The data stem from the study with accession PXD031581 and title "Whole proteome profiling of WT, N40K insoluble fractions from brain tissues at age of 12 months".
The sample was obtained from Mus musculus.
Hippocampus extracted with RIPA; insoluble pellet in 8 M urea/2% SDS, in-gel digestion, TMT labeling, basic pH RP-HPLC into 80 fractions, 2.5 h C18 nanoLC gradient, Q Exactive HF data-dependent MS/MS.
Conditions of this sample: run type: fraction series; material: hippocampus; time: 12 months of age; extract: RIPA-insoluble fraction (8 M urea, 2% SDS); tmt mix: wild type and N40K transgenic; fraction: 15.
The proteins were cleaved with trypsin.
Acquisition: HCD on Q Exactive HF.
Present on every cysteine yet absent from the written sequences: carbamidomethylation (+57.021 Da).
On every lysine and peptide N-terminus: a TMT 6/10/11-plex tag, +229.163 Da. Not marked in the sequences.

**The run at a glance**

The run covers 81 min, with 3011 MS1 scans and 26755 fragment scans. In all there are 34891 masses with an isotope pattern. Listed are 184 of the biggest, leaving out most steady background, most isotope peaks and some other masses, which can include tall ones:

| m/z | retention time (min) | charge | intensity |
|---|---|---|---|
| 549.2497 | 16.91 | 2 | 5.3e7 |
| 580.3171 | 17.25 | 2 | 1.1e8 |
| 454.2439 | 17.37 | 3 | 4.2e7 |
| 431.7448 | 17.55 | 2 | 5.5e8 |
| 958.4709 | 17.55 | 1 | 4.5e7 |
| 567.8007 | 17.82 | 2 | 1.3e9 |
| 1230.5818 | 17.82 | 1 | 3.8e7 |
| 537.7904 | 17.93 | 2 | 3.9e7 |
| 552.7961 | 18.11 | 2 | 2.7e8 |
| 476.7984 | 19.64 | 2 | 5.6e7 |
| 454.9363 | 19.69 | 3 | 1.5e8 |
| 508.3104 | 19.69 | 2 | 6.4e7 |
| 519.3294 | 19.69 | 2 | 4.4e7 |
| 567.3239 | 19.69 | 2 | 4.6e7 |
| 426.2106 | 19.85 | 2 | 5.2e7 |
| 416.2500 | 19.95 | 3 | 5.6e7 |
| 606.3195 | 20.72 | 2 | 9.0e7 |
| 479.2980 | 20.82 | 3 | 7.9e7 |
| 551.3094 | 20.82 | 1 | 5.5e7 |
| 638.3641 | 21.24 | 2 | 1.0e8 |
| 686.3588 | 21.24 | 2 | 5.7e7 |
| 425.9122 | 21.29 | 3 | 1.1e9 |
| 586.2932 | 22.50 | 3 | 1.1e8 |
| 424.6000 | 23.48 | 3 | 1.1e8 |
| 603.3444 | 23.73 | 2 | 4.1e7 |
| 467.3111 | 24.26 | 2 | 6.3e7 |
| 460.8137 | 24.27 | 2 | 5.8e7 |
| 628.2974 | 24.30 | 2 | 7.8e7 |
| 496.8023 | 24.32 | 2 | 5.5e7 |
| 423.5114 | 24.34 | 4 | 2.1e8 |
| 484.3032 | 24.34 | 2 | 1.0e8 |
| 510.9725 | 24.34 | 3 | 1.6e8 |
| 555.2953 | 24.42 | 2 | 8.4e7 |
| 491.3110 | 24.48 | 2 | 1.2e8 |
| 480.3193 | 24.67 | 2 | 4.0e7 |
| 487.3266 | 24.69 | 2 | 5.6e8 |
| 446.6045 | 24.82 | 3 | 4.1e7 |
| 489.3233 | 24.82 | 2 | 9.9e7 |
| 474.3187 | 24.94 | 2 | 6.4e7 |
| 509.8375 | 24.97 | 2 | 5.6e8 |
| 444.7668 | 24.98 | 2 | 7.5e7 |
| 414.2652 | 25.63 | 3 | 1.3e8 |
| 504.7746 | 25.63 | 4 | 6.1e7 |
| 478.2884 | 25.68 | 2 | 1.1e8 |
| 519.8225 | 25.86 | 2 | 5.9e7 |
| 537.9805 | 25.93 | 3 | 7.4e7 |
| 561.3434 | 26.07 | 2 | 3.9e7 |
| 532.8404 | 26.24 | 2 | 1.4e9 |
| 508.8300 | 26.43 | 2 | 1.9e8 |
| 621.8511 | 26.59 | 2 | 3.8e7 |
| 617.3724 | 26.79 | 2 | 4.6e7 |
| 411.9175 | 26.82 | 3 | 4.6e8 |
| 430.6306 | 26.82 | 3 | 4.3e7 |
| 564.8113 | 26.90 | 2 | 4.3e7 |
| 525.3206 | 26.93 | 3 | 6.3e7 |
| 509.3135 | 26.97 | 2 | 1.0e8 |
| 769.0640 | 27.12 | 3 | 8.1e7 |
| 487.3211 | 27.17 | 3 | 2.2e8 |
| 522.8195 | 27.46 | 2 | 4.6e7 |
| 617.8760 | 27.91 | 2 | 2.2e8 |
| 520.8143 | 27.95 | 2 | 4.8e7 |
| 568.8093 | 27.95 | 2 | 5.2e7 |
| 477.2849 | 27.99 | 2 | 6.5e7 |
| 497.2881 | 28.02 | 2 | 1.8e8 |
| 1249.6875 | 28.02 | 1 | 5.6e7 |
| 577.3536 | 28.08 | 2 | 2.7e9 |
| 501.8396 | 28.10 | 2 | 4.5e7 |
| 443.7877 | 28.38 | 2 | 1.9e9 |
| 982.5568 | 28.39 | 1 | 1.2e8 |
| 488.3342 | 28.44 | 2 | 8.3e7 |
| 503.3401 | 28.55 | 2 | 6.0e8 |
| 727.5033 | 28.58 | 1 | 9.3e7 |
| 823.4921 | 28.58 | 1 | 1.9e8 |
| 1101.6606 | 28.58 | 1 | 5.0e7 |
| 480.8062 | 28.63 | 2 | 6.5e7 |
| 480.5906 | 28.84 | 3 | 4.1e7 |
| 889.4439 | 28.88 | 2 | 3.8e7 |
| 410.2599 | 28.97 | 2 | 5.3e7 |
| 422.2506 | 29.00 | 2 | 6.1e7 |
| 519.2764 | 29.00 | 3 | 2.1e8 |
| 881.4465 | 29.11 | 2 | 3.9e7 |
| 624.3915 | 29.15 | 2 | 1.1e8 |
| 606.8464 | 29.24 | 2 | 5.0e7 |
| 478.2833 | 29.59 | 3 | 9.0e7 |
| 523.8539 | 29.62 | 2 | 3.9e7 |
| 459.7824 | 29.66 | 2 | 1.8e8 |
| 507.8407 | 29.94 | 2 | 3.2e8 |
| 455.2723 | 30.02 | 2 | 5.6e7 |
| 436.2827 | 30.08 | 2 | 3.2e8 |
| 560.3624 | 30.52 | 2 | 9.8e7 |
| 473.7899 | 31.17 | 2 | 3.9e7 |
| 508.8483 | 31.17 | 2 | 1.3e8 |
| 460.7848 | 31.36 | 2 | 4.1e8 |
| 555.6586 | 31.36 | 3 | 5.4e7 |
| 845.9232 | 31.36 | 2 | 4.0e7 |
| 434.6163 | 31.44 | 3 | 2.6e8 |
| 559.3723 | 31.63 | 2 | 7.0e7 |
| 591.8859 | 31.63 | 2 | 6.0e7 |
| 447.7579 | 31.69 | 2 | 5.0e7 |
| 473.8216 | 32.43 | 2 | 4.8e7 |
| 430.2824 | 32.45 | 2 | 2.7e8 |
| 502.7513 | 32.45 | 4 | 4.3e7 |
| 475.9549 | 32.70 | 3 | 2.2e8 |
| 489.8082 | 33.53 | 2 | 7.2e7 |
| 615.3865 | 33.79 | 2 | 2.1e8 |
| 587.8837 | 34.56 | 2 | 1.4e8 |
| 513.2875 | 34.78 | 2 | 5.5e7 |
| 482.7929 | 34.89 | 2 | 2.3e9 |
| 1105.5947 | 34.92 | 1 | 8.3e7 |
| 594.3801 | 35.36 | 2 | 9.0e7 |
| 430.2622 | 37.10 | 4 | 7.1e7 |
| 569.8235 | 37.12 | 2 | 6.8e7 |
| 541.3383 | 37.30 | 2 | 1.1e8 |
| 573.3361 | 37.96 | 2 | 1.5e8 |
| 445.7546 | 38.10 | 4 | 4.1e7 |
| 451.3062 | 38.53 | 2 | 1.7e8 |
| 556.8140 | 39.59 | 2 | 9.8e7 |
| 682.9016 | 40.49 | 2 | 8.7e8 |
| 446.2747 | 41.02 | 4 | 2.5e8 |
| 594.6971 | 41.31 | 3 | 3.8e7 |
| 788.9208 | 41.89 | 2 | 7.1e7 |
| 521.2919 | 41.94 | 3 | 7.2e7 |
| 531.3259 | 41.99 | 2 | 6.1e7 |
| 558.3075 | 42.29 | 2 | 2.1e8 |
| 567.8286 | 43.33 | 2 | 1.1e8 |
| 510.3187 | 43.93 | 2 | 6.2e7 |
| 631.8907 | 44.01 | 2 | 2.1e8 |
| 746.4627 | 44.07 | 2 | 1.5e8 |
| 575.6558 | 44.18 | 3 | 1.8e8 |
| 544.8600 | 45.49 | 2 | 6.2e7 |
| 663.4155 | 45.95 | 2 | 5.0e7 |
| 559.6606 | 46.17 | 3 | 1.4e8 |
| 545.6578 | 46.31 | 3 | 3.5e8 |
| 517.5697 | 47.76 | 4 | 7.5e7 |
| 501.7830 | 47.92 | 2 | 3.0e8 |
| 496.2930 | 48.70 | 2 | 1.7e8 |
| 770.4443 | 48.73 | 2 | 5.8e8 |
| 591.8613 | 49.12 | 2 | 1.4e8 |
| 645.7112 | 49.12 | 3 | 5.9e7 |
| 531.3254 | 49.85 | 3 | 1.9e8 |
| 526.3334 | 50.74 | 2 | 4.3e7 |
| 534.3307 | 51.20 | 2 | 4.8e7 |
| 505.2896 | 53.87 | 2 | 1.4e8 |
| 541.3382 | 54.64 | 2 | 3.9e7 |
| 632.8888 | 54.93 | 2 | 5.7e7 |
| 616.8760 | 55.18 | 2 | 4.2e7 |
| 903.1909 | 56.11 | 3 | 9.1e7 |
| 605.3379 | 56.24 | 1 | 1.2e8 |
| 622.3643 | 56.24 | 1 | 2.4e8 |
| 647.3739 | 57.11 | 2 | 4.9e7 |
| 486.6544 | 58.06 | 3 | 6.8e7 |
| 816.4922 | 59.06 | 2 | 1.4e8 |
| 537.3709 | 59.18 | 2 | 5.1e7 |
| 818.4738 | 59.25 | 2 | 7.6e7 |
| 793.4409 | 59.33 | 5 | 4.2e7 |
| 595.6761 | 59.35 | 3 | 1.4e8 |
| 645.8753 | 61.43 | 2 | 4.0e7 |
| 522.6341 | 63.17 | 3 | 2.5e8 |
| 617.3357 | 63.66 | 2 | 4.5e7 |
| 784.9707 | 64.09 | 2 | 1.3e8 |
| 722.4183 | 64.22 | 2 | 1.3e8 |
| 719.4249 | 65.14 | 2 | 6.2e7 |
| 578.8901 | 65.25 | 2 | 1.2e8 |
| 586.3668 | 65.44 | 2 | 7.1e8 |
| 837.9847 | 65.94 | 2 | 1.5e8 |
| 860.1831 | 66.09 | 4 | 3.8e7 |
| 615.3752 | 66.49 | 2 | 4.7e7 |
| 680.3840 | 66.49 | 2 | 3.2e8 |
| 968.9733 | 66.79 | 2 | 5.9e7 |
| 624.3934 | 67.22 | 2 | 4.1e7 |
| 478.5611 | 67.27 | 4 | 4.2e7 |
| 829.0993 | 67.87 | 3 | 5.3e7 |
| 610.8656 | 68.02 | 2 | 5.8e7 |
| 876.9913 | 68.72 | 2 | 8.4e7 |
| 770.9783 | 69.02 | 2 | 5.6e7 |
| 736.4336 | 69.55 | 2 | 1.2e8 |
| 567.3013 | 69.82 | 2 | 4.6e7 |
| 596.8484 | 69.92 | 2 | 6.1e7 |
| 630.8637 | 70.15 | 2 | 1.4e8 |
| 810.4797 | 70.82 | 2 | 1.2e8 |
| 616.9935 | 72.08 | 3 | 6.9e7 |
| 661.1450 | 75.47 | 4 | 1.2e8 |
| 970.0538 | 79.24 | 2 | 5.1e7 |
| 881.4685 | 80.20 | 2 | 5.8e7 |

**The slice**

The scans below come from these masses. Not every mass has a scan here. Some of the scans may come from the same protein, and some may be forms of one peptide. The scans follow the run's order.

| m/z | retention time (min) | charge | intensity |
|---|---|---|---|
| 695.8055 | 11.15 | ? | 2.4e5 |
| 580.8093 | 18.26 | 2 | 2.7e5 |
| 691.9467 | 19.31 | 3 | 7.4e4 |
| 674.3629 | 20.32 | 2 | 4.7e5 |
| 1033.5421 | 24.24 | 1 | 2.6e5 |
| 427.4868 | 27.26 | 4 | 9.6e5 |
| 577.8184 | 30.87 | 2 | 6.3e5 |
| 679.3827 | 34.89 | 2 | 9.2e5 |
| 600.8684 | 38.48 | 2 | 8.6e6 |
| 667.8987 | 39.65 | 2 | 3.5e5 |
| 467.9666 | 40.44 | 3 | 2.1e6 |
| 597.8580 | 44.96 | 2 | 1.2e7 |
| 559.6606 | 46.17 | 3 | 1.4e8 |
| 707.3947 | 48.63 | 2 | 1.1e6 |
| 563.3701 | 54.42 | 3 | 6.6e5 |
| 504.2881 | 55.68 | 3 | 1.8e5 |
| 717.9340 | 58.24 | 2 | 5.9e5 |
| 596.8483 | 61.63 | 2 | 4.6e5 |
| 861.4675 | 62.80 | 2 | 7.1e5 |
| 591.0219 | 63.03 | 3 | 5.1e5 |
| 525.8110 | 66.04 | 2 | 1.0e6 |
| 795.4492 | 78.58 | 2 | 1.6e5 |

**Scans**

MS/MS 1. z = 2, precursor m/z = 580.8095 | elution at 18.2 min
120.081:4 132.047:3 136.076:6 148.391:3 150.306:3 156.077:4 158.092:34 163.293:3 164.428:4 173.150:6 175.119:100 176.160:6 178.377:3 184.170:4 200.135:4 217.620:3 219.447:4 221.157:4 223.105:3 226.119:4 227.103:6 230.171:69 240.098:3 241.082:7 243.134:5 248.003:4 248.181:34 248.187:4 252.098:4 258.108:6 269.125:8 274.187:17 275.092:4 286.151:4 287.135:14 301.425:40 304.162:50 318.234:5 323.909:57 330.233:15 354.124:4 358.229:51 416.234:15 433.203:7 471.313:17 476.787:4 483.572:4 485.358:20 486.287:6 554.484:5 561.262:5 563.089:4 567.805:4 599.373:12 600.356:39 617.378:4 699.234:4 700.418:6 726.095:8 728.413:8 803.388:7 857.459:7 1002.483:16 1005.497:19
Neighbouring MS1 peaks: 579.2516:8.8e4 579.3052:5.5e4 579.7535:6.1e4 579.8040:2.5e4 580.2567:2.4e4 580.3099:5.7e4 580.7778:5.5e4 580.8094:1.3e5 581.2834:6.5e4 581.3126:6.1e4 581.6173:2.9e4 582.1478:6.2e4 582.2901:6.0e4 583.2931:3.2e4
Explained peaks:
- y1, 175.119
- y2, 304.162
- y3, 433.203
- y4, 561.262
- y6, 803.388
- b1, 358.229
- b2, 471.313
- b3, 600.356
- b4, 728.413
- b5, 857.459
- y1-NH3, 158.092
- y2-H2O, 286.151
- y2-NH3, 287.135
- a1, 330.233
- a4, 700.418
- int. EQ-H2O, 240.098
- int. LE, 243.134
- int. EQ, 258.108
- whole tag, 230.171
ID: QLEQEER - high

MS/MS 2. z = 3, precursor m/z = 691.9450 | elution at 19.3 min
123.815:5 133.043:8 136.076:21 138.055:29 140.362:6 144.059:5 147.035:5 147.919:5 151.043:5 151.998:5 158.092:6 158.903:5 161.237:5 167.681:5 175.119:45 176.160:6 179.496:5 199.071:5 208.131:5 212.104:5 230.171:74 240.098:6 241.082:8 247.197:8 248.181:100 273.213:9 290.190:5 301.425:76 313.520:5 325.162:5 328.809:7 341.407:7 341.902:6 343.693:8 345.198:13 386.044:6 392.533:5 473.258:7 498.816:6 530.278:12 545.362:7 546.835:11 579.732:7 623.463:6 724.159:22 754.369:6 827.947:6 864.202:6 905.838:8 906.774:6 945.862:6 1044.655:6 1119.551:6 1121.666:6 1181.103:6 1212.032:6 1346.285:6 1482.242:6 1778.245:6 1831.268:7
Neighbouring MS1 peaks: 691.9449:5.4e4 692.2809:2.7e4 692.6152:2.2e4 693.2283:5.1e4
Explained peaks: nothing assigned
ID: none found

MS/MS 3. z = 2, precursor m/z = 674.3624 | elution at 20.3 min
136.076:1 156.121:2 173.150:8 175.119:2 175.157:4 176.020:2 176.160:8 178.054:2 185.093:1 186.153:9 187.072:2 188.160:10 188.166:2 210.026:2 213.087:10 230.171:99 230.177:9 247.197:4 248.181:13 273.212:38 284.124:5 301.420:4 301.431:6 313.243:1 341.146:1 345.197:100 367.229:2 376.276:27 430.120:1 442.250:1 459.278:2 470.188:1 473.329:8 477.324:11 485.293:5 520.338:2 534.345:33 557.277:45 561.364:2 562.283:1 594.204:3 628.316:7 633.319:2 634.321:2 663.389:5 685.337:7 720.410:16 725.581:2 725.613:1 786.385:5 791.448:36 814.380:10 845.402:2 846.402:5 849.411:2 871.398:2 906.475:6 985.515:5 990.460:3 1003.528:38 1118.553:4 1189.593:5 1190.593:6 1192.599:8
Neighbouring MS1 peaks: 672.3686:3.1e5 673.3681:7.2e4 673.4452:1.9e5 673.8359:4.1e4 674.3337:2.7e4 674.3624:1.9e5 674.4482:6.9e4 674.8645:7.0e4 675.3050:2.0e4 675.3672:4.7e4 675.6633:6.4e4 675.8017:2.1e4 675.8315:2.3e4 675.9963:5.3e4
Explained peaks:
- y1, 376.276
- y2, 477.324
- y3, 534.345
- y4, 663.389
- y5, 720.410
- y6, 791.448
- y7, 906.475
- y8, 1003.528
- b1, 345.197
- b2, 442.250
- b3, 557.277
- b4, 628.316
- b5, 685.337
- b6, 814.380
- b7, 871.398
- y8-H2O, 985.515
- a6, 786.385
- int. PD-CO, 185.093
- int. DA, 187.072
- int. PD, 213.087
- int. PDA, 284.124
- int. PDAG, 341.146
- int. PDAGE, 470.188
- whole tag, 230.171
ID: DPDAGEGTK - high

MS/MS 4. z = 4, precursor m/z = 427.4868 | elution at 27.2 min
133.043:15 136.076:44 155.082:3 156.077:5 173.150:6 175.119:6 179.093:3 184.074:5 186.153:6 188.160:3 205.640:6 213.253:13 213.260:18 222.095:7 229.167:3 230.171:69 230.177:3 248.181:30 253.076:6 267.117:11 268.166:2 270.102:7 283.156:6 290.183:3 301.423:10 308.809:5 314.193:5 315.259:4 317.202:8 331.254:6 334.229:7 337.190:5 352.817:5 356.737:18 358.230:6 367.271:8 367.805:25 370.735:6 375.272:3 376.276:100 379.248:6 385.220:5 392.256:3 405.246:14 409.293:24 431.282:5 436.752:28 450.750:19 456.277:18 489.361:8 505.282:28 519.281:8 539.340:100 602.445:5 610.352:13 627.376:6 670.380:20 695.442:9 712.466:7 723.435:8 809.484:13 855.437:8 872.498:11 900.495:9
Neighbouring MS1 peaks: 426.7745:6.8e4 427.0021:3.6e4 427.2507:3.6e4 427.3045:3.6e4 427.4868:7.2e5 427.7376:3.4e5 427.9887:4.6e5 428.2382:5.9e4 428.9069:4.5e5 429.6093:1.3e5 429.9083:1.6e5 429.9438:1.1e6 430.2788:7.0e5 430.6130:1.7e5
Explained peaks:
- y1, 376.276
- y2, 539.340
- y3, 670.380
- b1, 317.202
- b4, 627.376
- b4^2, 314.193
- b5^2, 370.735
- b6, 900.495
- b6^2, 450.750
- b7^2, 519.281
- b2-NH3, 456.277
- b4-NH3, 610.352
- b5-NH3, 723.435
- a6, 872.498
- int. PG, 155.082
- int. PGL, 268.166
- imm(C(cam)), 133.043
- imm(Y), 136.076
- whole tag, 230.171
ID: SRPGLCHMYK - high

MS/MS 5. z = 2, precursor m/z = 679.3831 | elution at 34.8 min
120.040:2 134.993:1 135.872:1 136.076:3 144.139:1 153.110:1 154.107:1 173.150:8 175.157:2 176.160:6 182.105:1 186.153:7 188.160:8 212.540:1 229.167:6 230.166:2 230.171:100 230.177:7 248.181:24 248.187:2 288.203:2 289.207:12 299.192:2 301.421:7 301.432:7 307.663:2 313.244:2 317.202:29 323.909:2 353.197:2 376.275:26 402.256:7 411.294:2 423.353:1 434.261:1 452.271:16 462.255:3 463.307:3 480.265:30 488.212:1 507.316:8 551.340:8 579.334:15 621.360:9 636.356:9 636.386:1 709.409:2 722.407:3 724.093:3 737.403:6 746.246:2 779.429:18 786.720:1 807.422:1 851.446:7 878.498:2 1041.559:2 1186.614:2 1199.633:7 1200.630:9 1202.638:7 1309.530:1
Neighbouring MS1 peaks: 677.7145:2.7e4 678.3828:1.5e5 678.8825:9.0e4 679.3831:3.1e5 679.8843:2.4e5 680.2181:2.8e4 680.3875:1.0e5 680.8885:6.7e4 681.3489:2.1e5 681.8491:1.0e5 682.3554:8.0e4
Explained peaks:
- y1, 376.275
- y2, 507.316
- y3, 621.360
- y4, 722.407
- y5, 779.429
- y6, 878.498
- y7, 1041.559
- b1, 317.202
- b2, 480.265
- b3, 579.334
- b4, 636.356
- b5, 737.403
- b6, 851.446
- y4-NH3^2, 353.197
- b2-H2O, 462.255
- a1, 289.207
- a2, 452.271
- a3, 551.340
- a5, 709.409
- imm(Y), 136.076
- whole tag, 230.171
ID: SYVGTNMK - high

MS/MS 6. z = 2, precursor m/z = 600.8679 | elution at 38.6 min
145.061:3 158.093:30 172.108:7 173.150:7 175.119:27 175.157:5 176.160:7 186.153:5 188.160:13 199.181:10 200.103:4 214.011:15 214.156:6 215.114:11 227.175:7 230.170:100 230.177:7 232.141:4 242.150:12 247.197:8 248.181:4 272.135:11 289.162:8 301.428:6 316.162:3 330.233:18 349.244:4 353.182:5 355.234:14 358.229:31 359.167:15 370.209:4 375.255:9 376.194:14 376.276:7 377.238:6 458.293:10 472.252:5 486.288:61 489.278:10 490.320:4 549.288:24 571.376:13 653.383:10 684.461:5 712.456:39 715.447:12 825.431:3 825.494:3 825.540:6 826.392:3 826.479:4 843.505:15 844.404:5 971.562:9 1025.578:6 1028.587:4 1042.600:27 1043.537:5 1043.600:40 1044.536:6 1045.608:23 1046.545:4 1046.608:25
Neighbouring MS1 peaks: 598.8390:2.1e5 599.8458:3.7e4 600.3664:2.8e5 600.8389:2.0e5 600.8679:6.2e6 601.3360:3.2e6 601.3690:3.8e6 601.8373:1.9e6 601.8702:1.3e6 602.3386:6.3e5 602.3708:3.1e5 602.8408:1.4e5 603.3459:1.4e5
Explained peaks:
- y1, 175.119
- y2, 232.141
- y3, 289.162
- y4, 376.194
- y5, 489.278
- y7, 715.447
- y8, 843.505
- b1, 358.229
- b2, 486.288
- b4, 712.456
- b5, 825.540
- y1-NH3, 158.093
- y2-NH3, 215.114
- y3-NH3, 272.135
- y4-NH3, 359.167
- y5-NH3, 472.252
- y8-H2O, 825.494
- y8-NH3, 826.479
- a1, 330.233
- a2, 458.293
- a3, 571.376
- a4, 684.461
- int. SG, 145.061
- int. LL-CO, 199.181
- int. QL-CO, 214.156
- int. LL, 227.175
- int. QL, 242.150
- int. QLL, 355.234
- whole tag, 230.170
ID: QQLLISGGR - high

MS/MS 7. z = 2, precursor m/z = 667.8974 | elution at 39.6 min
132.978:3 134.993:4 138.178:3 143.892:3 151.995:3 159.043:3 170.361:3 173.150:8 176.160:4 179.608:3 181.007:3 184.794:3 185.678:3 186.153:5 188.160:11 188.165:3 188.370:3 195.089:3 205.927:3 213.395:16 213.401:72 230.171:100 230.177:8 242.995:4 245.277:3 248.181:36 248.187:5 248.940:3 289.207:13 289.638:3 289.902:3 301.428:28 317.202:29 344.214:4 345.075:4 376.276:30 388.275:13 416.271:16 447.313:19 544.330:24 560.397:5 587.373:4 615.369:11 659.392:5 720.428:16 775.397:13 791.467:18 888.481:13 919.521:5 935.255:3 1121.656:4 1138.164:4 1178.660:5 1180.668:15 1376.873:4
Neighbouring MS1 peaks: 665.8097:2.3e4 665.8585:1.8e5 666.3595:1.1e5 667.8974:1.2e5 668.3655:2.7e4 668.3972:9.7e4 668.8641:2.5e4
Explained peaks:
- y1, 376.276
- y2, 447.313
- y3, 560.397
- y4, 720.428
- y5, 791.467
- y6, 919.521
- b1, 317.202
- b2, 416.271
- b3, 544.330
- b4, 615.369
- b5, 775.397
- b6, 888.481
- a1, 289.207
- a2, 388.275
- a4, 587.373
- whole tag, 230.171
ID: SVQACLAK - high

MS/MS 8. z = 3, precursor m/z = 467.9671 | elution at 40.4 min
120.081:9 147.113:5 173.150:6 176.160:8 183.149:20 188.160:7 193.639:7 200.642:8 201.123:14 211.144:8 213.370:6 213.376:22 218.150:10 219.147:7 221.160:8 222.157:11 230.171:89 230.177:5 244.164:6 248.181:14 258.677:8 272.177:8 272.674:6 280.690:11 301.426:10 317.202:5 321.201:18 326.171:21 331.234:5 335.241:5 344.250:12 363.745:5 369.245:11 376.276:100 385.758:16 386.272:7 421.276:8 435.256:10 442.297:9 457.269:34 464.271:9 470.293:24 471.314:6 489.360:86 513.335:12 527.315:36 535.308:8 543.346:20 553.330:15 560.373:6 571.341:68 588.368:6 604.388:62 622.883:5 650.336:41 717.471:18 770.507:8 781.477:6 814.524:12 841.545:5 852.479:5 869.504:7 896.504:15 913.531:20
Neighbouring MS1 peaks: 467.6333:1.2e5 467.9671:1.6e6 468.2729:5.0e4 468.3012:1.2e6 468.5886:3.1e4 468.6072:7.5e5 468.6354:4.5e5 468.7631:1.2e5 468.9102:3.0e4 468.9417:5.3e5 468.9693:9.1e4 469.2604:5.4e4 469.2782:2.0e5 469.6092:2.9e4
Explained peaks:
- y1, 376.276
- y2, 489.360
- y3, 604.388
- y4, 717.471
- y5, 814.524
- b1, 386.272
- b1^2, 193.639
- b2^2, 244.164
- b3, 588.368
- b6, 913.531
- b6^2, 457.269
- b2-NH3, 470.293
- b3-NH3, 571.341
- b5-NH3, 781.477
- b6-NH3, 896.504
- a3, 560.373
- int. PL-CO, 183.149
- int. PL, 211.144
- int. PLD, 326.171
- whole tag, 230.171
ID: RTTPLDLK - high

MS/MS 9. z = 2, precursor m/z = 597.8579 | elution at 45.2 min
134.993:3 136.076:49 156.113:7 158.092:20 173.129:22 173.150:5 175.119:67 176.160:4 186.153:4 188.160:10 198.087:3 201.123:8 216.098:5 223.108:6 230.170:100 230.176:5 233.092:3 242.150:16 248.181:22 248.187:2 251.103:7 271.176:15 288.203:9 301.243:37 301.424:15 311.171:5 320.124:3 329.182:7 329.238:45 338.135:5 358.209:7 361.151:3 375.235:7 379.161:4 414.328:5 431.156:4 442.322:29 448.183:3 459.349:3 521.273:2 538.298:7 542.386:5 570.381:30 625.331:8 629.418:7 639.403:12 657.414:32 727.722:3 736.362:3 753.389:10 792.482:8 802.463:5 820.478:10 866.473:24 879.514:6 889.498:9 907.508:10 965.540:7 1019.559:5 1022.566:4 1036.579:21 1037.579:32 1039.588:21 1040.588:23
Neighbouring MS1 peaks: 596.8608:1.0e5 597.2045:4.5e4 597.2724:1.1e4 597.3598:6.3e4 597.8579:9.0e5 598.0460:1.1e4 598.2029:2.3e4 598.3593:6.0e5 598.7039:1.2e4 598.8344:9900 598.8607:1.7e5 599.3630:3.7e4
Explained peaks:
- y1, 175.119
- y2, 288.203
- y3, 375.235
- y4, 538.298
- y5, 625.331
- y6, 753.389
- y7, 866.473
- b1, 329.238
- b2, 442.322
- b3, 570.381
- b4, 657.414
- b5, 820.478
- b6, 907.508
- y1-NH3, 158.092
- y2-NH3, 271.176
- y3-NH3, 358.209
- y4-NH3, 521.273
- y6-NH3, 736.362
- b4-H2O, 639.403
- b5-H2O, 802.463
- b6-H2O, 889.498
- a1, 301.243
- a2, 414.328
- a3, 542.386
- a4, 629.418
- a5, 792.482
- a6, 879.514
- int. SI-CO, 173.129
- int. QS-H2O, 198.087
- int. SI, 201.123
- int. QS, 216.098
- int. SY-CO, 223.108
- int. SY-H2O, 233.092
- int. IQ, 242.150
- int. SY, 251.103
- int. IQS-H2O, 311.171
- int. SYS-H2O, 320.124
- int. IQS, 329.182
- int. SYS, 338.135
- int. QSY-H2O, 361.151
- int. QSY, 379.161
- imm(Y), 136.076
- whole tag, 230.170
ID: VIQSYSIR - high

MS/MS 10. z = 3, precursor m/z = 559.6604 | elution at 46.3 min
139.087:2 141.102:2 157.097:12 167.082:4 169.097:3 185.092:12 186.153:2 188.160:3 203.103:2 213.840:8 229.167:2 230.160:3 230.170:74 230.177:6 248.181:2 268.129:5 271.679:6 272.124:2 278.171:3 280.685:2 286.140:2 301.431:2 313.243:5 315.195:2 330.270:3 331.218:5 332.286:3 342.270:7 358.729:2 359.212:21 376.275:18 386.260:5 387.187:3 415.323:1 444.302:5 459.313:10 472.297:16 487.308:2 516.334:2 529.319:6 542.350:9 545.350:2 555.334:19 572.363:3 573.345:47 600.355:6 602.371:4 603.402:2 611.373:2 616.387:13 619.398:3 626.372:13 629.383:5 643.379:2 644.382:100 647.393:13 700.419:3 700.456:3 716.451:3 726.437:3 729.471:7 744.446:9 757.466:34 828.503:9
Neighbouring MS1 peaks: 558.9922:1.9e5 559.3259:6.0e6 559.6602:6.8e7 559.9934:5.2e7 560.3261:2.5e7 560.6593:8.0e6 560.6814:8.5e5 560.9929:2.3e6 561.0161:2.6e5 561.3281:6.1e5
Explained peaks: nothing assigned
ID: unknown

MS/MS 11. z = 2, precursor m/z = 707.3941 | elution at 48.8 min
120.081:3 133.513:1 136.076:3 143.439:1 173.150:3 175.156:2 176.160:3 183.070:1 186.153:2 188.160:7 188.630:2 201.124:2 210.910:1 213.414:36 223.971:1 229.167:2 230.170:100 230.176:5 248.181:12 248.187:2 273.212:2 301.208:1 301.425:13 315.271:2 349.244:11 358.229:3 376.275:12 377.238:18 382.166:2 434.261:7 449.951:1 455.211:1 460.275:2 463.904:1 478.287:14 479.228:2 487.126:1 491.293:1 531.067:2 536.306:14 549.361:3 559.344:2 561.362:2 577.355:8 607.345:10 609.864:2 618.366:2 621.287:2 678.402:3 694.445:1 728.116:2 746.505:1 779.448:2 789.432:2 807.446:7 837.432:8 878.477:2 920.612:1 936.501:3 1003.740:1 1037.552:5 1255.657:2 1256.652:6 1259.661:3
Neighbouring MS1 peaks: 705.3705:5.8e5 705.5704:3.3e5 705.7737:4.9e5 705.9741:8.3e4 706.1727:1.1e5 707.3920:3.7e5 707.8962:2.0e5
Explained peaks:
- y1, 376.275
- y2, 536.306
- y3, 607.345
- y5, 837.432
- y6, 936.501
- y7, 1037.552
- b1, 377.238
- b2, 478.287
- b3, 577.355
- b5, 807.446
- b6, 878.477
- b2-H2O, 460.275
- b3-H2O, 559.344
- b5-H2O, 789.432
- a1, 349.244
- a3, 549.361
- a5, 779.448
- imm(F), 120.081
- whole tag, 230.170
ID: FTVETACK - high

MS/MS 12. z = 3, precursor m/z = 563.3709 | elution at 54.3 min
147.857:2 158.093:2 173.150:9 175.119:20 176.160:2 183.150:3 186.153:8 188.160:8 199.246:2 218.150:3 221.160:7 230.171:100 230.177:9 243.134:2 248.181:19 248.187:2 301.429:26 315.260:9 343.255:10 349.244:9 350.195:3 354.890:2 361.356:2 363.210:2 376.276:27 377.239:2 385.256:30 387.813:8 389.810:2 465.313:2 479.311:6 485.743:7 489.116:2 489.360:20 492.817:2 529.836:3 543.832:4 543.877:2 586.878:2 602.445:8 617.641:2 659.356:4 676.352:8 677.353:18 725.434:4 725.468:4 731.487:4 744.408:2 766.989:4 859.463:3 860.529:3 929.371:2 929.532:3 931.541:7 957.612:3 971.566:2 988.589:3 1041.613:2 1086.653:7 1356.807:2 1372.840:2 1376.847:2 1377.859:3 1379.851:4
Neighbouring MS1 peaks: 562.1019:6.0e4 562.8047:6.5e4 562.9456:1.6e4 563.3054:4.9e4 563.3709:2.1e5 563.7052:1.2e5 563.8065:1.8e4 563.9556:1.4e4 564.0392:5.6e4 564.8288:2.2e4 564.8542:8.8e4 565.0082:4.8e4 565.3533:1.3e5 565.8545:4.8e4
Explained peaks:
- y1, 376.276
- y2, 489.360
- y3, 602.445
- y4, 731.487
- y5, 860.529
- y6, 988.589
- b1, 343.255
- b4, 957.612
- b4^2, 479.311
- b5, 1086.653
- b5^2, 543.832
- y6-NH3, 971.566
- a1, 315.260
- int. KQEE, 744.408
- whole tag, 230.171
ID: IKQEEILK - high

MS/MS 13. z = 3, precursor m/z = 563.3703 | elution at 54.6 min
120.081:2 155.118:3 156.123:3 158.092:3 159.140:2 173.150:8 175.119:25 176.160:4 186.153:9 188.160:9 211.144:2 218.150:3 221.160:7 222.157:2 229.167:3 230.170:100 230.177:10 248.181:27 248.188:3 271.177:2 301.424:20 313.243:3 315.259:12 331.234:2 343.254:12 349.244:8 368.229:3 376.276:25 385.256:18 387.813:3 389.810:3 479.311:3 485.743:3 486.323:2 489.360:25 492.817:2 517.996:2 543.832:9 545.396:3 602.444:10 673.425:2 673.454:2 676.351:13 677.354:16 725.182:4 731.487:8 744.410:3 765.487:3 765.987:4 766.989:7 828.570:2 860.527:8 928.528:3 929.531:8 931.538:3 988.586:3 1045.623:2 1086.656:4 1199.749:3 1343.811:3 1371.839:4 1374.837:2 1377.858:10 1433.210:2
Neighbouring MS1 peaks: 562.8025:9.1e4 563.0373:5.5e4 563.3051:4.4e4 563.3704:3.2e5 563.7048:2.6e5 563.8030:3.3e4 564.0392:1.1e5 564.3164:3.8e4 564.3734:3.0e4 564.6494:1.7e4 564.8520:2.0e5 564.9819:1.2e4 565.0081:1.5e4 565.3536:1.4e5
The same precursor as scan 12 and at about the same time. The peaks in common include scan 12's b5, b5^2, y1, y2, y3, y4, y5 and y6.
Explained peaks:
- y1, 376.276
- y2, 489.360
- y3, 602.444
- y4, 731.487
- y5, 860.527
- y6, 988.586
- y7^2, 673.425
- b1, 343.254
- b3, 828.570
- b4^2, 479.311
- b5, 1086.656
- b5^2, 543.832
- b6, 1199.749
- a1, 315.259
- int. KQEE, 744.410
- whole tag, 230.170
ID: IKQEEILK - high

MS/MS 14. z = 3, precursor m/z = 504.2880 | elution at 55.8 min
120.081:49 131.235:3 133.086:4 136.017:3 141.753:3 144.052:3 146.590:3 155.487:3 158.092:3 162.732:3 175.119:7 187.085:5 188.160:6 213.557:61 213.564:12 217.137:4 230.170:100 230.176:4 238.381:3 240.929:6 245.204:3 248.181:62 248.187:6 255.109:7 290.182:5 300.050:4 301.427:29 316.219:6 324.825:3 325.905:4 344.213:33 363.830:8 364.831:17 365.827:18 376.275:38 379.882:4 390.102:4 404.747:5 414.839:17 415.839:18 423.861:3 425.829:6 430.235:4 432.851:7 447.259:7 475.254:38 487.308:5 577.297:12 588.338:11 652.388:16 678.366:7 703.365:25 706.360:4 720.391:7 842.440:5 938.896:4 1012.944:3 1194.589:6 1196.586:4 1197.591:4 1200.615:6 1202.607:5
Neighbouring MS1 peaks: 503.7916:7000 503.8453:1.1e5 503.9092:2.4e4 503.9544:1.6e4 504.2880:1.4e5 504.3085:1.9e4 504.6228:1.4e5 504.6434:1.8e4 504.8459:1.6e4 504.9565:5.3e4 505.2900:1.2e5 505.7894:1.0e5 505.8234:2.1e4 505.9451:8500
Explained peaks:
- y1, 376.275
- y3, 652.388
- y4^2, 404.747
- b1, 344.213
- b2, 475.254
- b3, 588.338
- b4, 703.365
- b5^2, 430.235
- y2-H2O, 487.308
- b5-NH3, 842.440
- a1, 316.219
- a2, 447.259
- imm(F), 120.081
- whole tag, 230.170
ID: NMLDRFEK - high

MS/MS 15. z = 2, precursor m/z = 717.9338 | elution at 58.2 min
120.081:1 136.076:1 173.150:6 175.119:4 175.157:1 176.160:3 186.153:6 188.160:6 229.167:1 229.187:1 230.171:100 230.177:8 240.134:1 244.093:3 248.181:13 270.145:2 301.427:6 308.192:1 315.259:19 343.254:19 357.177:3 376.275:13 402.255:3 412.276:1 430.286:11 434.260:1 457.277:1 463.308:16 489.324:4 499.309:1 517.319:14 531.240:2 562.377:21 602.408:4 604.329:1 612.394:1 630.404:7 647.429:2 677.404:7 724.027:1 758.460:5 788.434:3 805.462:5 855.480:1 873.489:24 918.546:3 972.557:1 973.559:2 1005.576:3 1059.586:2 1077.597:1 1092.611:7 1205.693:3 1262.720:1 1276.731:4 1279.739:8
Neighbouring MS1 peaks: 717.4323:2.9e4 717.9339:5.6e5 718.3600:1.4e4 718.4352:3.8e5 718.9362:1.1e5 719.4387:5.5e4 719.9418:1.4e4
Explained peaks:
- y1, 376.275
- y2, 463.308
- y3, 562.377
- y4, 677.404
- y5, 805.462
- y6, 918.546
- y7, 1005.576
- y8, 1092.611
- b1, 343.254
- b2, 430.286
- b3, 517.319
- b4, 630.404
- b5, 758.460
- b6, 873.489
- b7, 972.557
- b8, 1059.586
- y5-NH3, 788.434
- b2-H2O, 412.276
- b3-H2O, 499.309
- b4-H2O, 612.394
- b6-H2O, 855.480
- a1, 315.259
- a3, 489.324
- a4, 602.408
- int. QD, 244.093
- int. LQD, 357.177
- whole tag, 230.171
- b7 13C, 973.559
ID: ISSLQDVSK - high

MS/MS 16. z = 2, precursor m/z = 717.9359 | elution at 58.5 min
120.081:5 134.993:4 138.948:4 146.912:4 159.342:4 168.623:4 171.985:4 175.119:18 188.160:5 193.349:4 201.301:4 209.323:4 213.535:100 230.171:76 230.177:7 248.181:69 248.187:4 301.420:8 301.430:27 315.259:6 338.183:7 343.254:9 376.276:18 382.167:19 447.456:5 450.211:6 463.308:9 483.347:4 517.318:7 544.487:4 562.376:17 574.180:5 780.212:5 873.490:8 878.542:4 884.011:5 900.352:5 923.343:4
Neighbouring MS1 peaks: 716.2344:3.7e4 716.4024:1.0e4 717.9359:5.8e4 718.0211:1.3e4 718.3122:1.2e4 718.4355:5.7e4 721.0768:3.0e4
Same precursor as scan 15 and at about the same time. Recurring here: that scan's b1, b3, b6, y1, y2 and y3.
Explained peaks:
- y1, 376.276
- y2, 463.308
- y3, 562.376
- b1, 343.254
- b3, 517.318
- b6, 873.490
- a1, 315.259
- whole tag, 230.171
ID: ISSLQDVSK - fairly high

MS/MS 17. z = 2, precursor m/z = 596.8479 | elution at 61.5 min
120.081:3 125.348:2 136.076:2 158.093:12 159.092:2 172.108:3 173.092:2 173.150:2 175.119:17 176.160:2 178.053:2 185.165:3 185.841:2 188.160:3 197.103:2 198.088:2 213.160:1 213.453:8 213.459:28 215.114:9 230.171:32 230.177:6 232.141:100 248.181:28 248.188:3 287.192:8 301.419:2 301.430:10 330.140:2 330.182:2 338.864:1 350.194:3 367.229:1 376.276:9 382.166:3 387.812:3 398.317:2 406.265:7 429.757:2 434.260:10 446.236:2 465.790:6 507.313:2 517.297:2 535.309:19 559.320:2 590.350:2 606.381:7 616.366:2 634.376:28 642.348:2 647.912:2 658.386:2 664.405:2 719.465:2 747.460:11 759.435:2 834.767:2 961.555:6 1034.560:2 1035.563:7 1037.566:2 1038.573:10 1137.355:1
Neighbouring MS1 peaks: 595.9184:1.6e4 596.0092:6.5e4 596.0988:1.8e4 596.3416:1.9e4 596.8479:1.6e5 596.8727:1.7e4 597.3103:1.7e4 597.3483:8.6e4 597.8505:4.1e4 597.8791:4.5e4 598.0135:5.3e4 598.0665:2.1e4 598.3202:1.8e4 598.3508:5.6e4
Explained peaks:
- y1, 175.119
- y2, 232.141
- y4, 446.236
- y5, 559.320
- y6, 658.386
- y7, 759.435
- b1, 287.192
- b2, 434.260
- b3, 535.309
- b4, 634.376
- b5, 747.460
- b7, 961.555
- y1-NH3, 158.093
- y2-NH3, 215.114
- y3-NH3, 330.140
- b3-H2O, 517.297
- b4-H2O, 616.366
- a2, 406.265
- a3, 507.313
- a4, 606.381
- a5, 719.465
- int. VI-CO, 185.165
- int. VI, 213.160
- imm(F), 120.081
- whole tag, 230.171
ID: GFTVIVDGR - high

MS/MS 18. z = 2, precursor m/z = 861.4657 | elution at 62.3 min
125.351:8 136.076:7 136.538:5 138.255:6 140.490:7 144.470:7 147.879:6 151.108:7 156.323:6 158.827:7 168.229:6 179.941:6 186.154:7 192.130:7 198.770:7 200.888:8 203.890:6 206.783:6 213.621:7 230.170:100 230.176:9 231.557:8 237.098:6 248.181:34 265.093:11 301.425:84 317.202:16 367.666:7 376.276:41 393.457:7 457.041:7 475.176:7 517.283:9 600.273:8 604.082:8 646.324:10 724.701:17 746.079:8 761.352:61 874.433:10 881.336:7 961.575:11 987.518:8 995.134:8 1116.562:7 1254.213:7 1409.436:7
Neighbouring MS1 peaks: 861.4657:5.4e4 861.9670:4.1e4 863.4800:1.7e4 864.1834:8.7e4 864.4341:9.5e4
Explained peaks:
- y1, 376.276
- y6, 961.575
- b1, 317.202
- b3, 517.283
- b4, 646.324
- b5, 761.352
- b6, 874.433
- b7, 987.518
- b8, 1116.562
- whole tag, 230.170
ID: SEAEDILETEK - high

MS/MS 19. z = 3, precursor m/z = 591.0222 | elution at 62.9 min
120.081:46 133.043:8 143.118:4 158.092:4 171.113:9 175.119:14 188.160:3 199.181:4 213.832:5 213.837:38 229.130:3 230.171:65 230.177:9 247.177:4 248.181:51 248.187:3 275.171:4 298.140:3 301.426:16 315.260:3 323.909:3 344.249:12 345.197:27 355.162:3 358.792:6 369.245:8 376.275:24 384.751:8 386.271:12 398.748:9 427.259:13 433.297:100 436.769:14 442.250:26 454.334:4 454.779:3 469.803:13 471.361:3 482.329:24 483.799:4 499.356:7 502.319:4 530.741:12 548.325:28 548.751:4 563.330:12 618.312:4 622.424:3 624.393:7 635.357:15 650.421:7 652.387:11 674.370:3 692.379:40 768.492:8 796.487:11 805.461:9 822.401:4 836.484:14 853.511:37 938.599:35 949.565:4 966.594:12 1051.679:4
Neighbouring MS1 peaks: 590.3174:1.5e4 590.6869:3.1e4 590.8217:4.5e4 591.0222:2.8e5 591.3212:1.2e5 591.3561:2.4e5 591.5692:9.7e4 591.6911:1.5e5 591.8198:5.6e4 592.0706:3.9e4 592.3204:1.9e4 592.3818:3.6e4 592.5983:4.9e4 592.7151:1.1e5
Explained peaks:
- y1, 376.275
- y2, 433.297
- y3, 548.325
- y4, 635.357
- y5, 692.379
- y6, 805.461
- b1, 386.271
- b2, 499.356
- b5, 796.487
- b5^2, 398.748
- b6, 853.511
- b6^2, 427.259
- b7, 966.594
- b7^2, 483.799
- y5-H2O, 674.370
- b2-NH3, 482.329
- b4-NH3, 650.421
- b6-NH3, 836.484
- b7-NH3, 949.565
- a2, 471.361
- a5, 768.492
- a7, 938.599
- int. GL-CO, 143.118
- int. GL, 171.113
- int. PAE, 298.140
- int. PAEG, 355.162
- whole tag, 230.171
ID: RLPAEGLLGSN(deam)GK - high

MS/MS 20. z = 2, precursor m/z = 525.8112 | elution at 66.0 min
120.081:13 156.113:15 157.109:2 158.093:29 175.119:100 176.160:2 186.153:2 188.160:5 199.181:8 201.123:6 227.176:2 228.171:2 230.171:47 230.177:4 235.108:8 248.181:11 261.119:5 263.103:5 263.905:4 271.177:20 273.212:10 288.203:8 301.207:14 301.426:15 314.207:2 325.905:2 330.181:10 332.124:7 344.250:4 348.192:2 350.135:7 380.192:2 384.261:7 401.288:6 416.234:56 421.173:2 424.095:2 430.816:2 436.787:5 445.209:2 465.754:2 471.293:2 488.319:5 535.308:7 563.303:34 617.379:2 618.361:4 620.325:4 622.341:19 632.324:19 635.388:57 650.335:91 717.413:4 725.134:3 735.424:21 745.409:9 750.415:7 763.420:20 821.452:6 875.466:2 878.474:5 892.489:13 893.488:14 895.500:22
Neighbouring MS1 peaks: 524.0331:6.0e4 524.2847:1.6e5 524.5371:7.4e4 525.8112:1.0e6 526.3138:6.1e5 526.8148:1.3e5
Explained peaks:
- y1, 175.119
- y2, 288.203
- y3, 401.288
- y4, 488.319
- y5, 635.388
- y6, 750.415
- b1, 301.207
- b2, 416.234
- b3, 563.303
- b4, 650.335
- b5, 763.420
- y1-H2O, 157.109
- y1-NH3, 158.093
- y2-NH3, 271.177
- y3-NH3, 384.261
- y4-NH3, 471.293
- y5-H2O, 617.379
- y5-NH3, 618.361
- b4-H2O, 632.324
- b5-H2O, 745.409
- a1, 273.212
- a3, 535.308
- a4, 622.341
- a5, 735.424
- int. LL-CO, 199.181
- int. SL, 201.123
- int. LL, 227.176
- int. FS, 235.108
- int. DF, 263.103
- int. SLL, 314.207
- int. FSL-H2O, 330.181
- int. DFS-H2O, 332.124
- int. FSL, 348.192
- int. DFS, 350.135
- imm(F), 120.081
- whole tag, 230.171
ID: ADFSLLR - high

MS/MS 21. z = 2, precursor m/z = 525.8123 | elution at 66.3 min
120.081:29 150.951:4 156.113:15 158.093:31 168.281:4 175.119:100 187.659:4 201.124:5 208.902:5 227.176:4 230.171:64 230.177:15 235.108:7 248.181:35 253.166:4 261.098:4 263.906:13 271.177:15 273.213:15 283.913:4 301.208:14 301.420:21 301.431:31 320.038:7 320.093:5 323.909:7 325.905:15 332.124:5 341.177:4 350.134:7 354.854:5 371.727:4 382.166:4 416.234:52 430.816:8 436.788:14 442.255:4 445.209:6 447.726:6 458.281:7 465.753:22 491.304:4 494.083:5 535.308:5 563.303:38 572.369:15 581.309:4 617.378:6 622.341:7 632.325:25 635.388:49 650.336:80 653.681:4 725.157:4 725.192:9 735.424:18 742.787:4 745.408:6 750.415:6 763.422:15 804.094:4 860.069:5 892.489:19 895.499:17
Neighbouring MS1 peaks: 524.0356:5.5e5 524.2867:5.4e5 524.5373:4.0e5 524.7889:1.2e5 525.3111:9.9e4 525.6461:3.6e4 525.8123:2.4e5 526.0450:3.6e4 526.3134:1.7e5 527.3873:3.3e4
Same precursor as scan 20 and at about the same time. Recurring here: scan 20's b1, b2, b3, b4, b5, y1, y5 and y6.
Explained peaks:
- y1, 175.119
- y5, 635.388
- y6, 750.415
- b1, 301.208
- b2, 416.234
- b3, 563.303
- b4, 650.336
- b5, 763.422
- y1-NH3, 158.093
- y2-NH3, 271.177
- y5-H2O, 617.378
- b4-H2O, 632.325
- b5-H2O, 745.408
- a1, 273.213
- a3, 535.308
- a4, 622.341
- a5, 735.424
- int. SL, 201.124
- int. LL, 227.176
- int. FS, 235.108
- int. DFS-H2O, 332.124
- int. DFS, 350.134
- imm(F), 120.081
- whole tag, 230.171
ID: ADFSLLR - high

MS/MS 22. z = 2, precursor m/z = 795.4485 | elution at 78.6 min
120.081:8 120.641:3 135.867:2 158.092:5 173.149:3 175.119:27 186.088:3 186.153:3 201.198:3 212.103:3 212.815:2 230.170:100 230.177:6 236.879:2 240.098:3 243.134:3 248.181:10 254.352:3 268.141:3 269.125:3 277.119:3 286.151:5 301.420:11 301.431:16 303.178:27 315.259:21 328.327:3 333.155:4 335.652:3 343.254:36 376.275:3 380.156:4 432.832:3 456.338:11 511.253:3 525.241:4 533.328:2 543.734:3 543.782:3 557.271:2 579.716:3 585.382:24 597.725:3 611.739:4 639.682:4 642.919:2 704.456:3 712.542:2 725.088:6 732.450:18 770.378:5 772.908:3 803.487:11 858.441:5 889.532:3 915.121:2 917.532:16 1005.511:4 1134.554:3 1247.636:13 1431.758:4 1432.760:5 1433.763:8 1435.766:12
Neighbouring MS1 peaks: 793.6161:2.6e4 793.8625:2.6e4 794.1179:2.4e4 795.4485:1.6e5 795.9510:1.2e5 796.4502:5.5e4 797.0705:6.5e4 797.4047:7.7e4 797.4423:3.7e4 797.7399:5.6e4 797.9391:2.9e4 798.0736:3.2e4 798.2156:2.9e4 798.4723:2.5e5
Explained peaks:
- y1, 175.119
- y2, 303.178
- y7, 858.441
- y8, 1005.511
- y9, 1134.554
- y10, 1247.636
- b1, 343.254
- b2, 456.338
- b3, 585.382
- b4, 732.450
- b5, 803.487
- b6, 917.532
- y1-NH3, 158.092
- y2-NH3, 286.151
- y6-NH3, 770.378
- a1, 315.259
- a4, 704.456
- a6, 889.532
- int. AN, 186.088
- int. IE, 243.134
- int. EF, 277.119
- int. FAN, 333.155
- imm(F), 120.081
- whole tag, 230.170
ID: IIEFANIQEQR - high

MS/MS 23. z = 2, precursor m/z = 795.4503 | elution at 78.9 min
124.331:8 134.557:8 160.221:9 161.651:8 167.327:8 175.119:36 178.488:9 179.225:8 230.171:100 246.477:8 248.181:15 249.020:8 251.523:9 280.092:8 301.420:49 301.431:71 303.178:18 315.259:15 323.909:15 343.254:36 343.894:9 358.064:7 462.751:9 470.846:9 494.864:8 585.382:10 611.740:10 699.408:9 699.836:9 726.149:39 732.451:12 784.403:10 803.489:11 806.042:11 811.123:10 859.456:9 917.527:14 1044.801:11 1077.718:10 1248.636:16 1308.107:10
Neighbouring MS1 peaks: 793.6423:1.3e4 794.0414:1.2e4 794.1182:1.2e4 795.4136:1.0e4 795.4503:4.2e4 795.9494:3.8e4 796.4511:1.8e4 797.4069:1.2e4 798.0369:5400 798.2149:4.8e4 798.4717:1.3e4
The same precursor as scan 22 and at about the same time. Shared peaks include scan 22's b1, b3, b4, b5, b6, y1 and y2.
Explained peaks:
- y1, 175.119
- y2, 303.178
- b1, 343.254
- b3, 585.382
- b4, 732.451
- b5, 803.489
- b6, 917.527
- a1, 315.259
- whole tag, 230.171
ID: IIEFANIQEQR - high

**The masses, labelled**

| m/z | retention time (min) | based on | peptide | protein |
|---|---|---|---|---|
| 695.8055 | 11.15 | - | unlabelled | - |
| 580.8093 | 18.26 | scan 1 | QLEQEER | Mns1 |
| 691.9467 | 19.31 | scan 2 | unlabelled | - |
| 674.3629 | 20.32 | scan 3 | DPDAGEGTK | Dmxl2 |
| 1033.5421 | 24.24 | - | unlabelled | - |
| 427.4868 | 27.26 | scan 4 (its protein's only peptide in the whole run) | SRPGLCHMYK | Mbp (rests on one peptide) |
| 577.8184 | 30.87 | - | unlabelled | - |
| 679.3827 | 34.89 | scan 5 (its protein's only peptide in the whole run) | SYVGTNMK | Gbf1 (rests on one peptide) |
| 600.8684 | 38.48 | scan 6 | QQLLISGGR | Dmxl2 |
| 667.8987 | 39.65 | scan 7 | SVQACLAK | Dmxl2 |
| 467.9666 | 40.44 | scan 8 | RTTPLDLK | Ubr4 |
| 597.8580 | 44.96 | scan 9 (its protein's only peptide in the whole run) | VIQSYSIR | Actn2 (rests on one peptide) |
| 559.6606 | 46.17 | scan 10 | unlabelled | - |
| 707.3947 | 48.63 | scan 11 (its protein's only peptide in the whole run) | FTVETACK | Top2b (rests on one peptide) |
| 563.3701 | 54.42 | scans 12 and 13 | IKQEEILK | Cntrl |
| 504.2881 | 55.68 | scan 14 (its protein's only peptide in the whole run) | NMLDRFEK | Kxd1 (rests on one peptide) |
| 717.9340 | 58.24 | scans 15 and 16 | ISSLQDVSK | Cntrl |
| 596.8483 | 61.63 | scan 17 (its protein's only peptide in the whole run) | GFTVIVDGR | Sestd1 (rests on one peptide) |
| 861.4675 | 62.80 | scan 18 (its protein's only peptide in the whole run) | SEAEDILETEK | Plgrkt (rests on one peptide) |
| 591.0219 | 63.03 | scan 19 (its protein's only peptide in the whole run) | RLPAEGLLGSN(deam)GK | Sh2d5 (rests on one peptide) |
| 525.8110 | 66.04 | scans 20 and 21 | ADFSLLR | Cntrl |
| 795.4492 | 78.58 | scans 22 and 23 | IIEFANIQEQR | Mns1 |

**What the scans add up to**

- Scans 1, 22 and 23: 2 peptides of Meiosis-specific nuclear structural protein 1 (Mns1, Q61884). These scans cover residues 86-92 and 270-280 of its 491 residues.
- Scans 3, 6 and 7: 3 peptides of DmX-like protein 2 (Dmxl2, Q8BPN8). These scans cover residues 917-924, 1383-1391 and 2908-2916 of its 3032 residues.
- Scans 12, 13, 15, 16, 20 and 21: 3 peptides of Centriolin (Cntrl, A2AL36). These scans cover residues 205-213, 1516-1523 and 2056-2062 of its 2334 residues.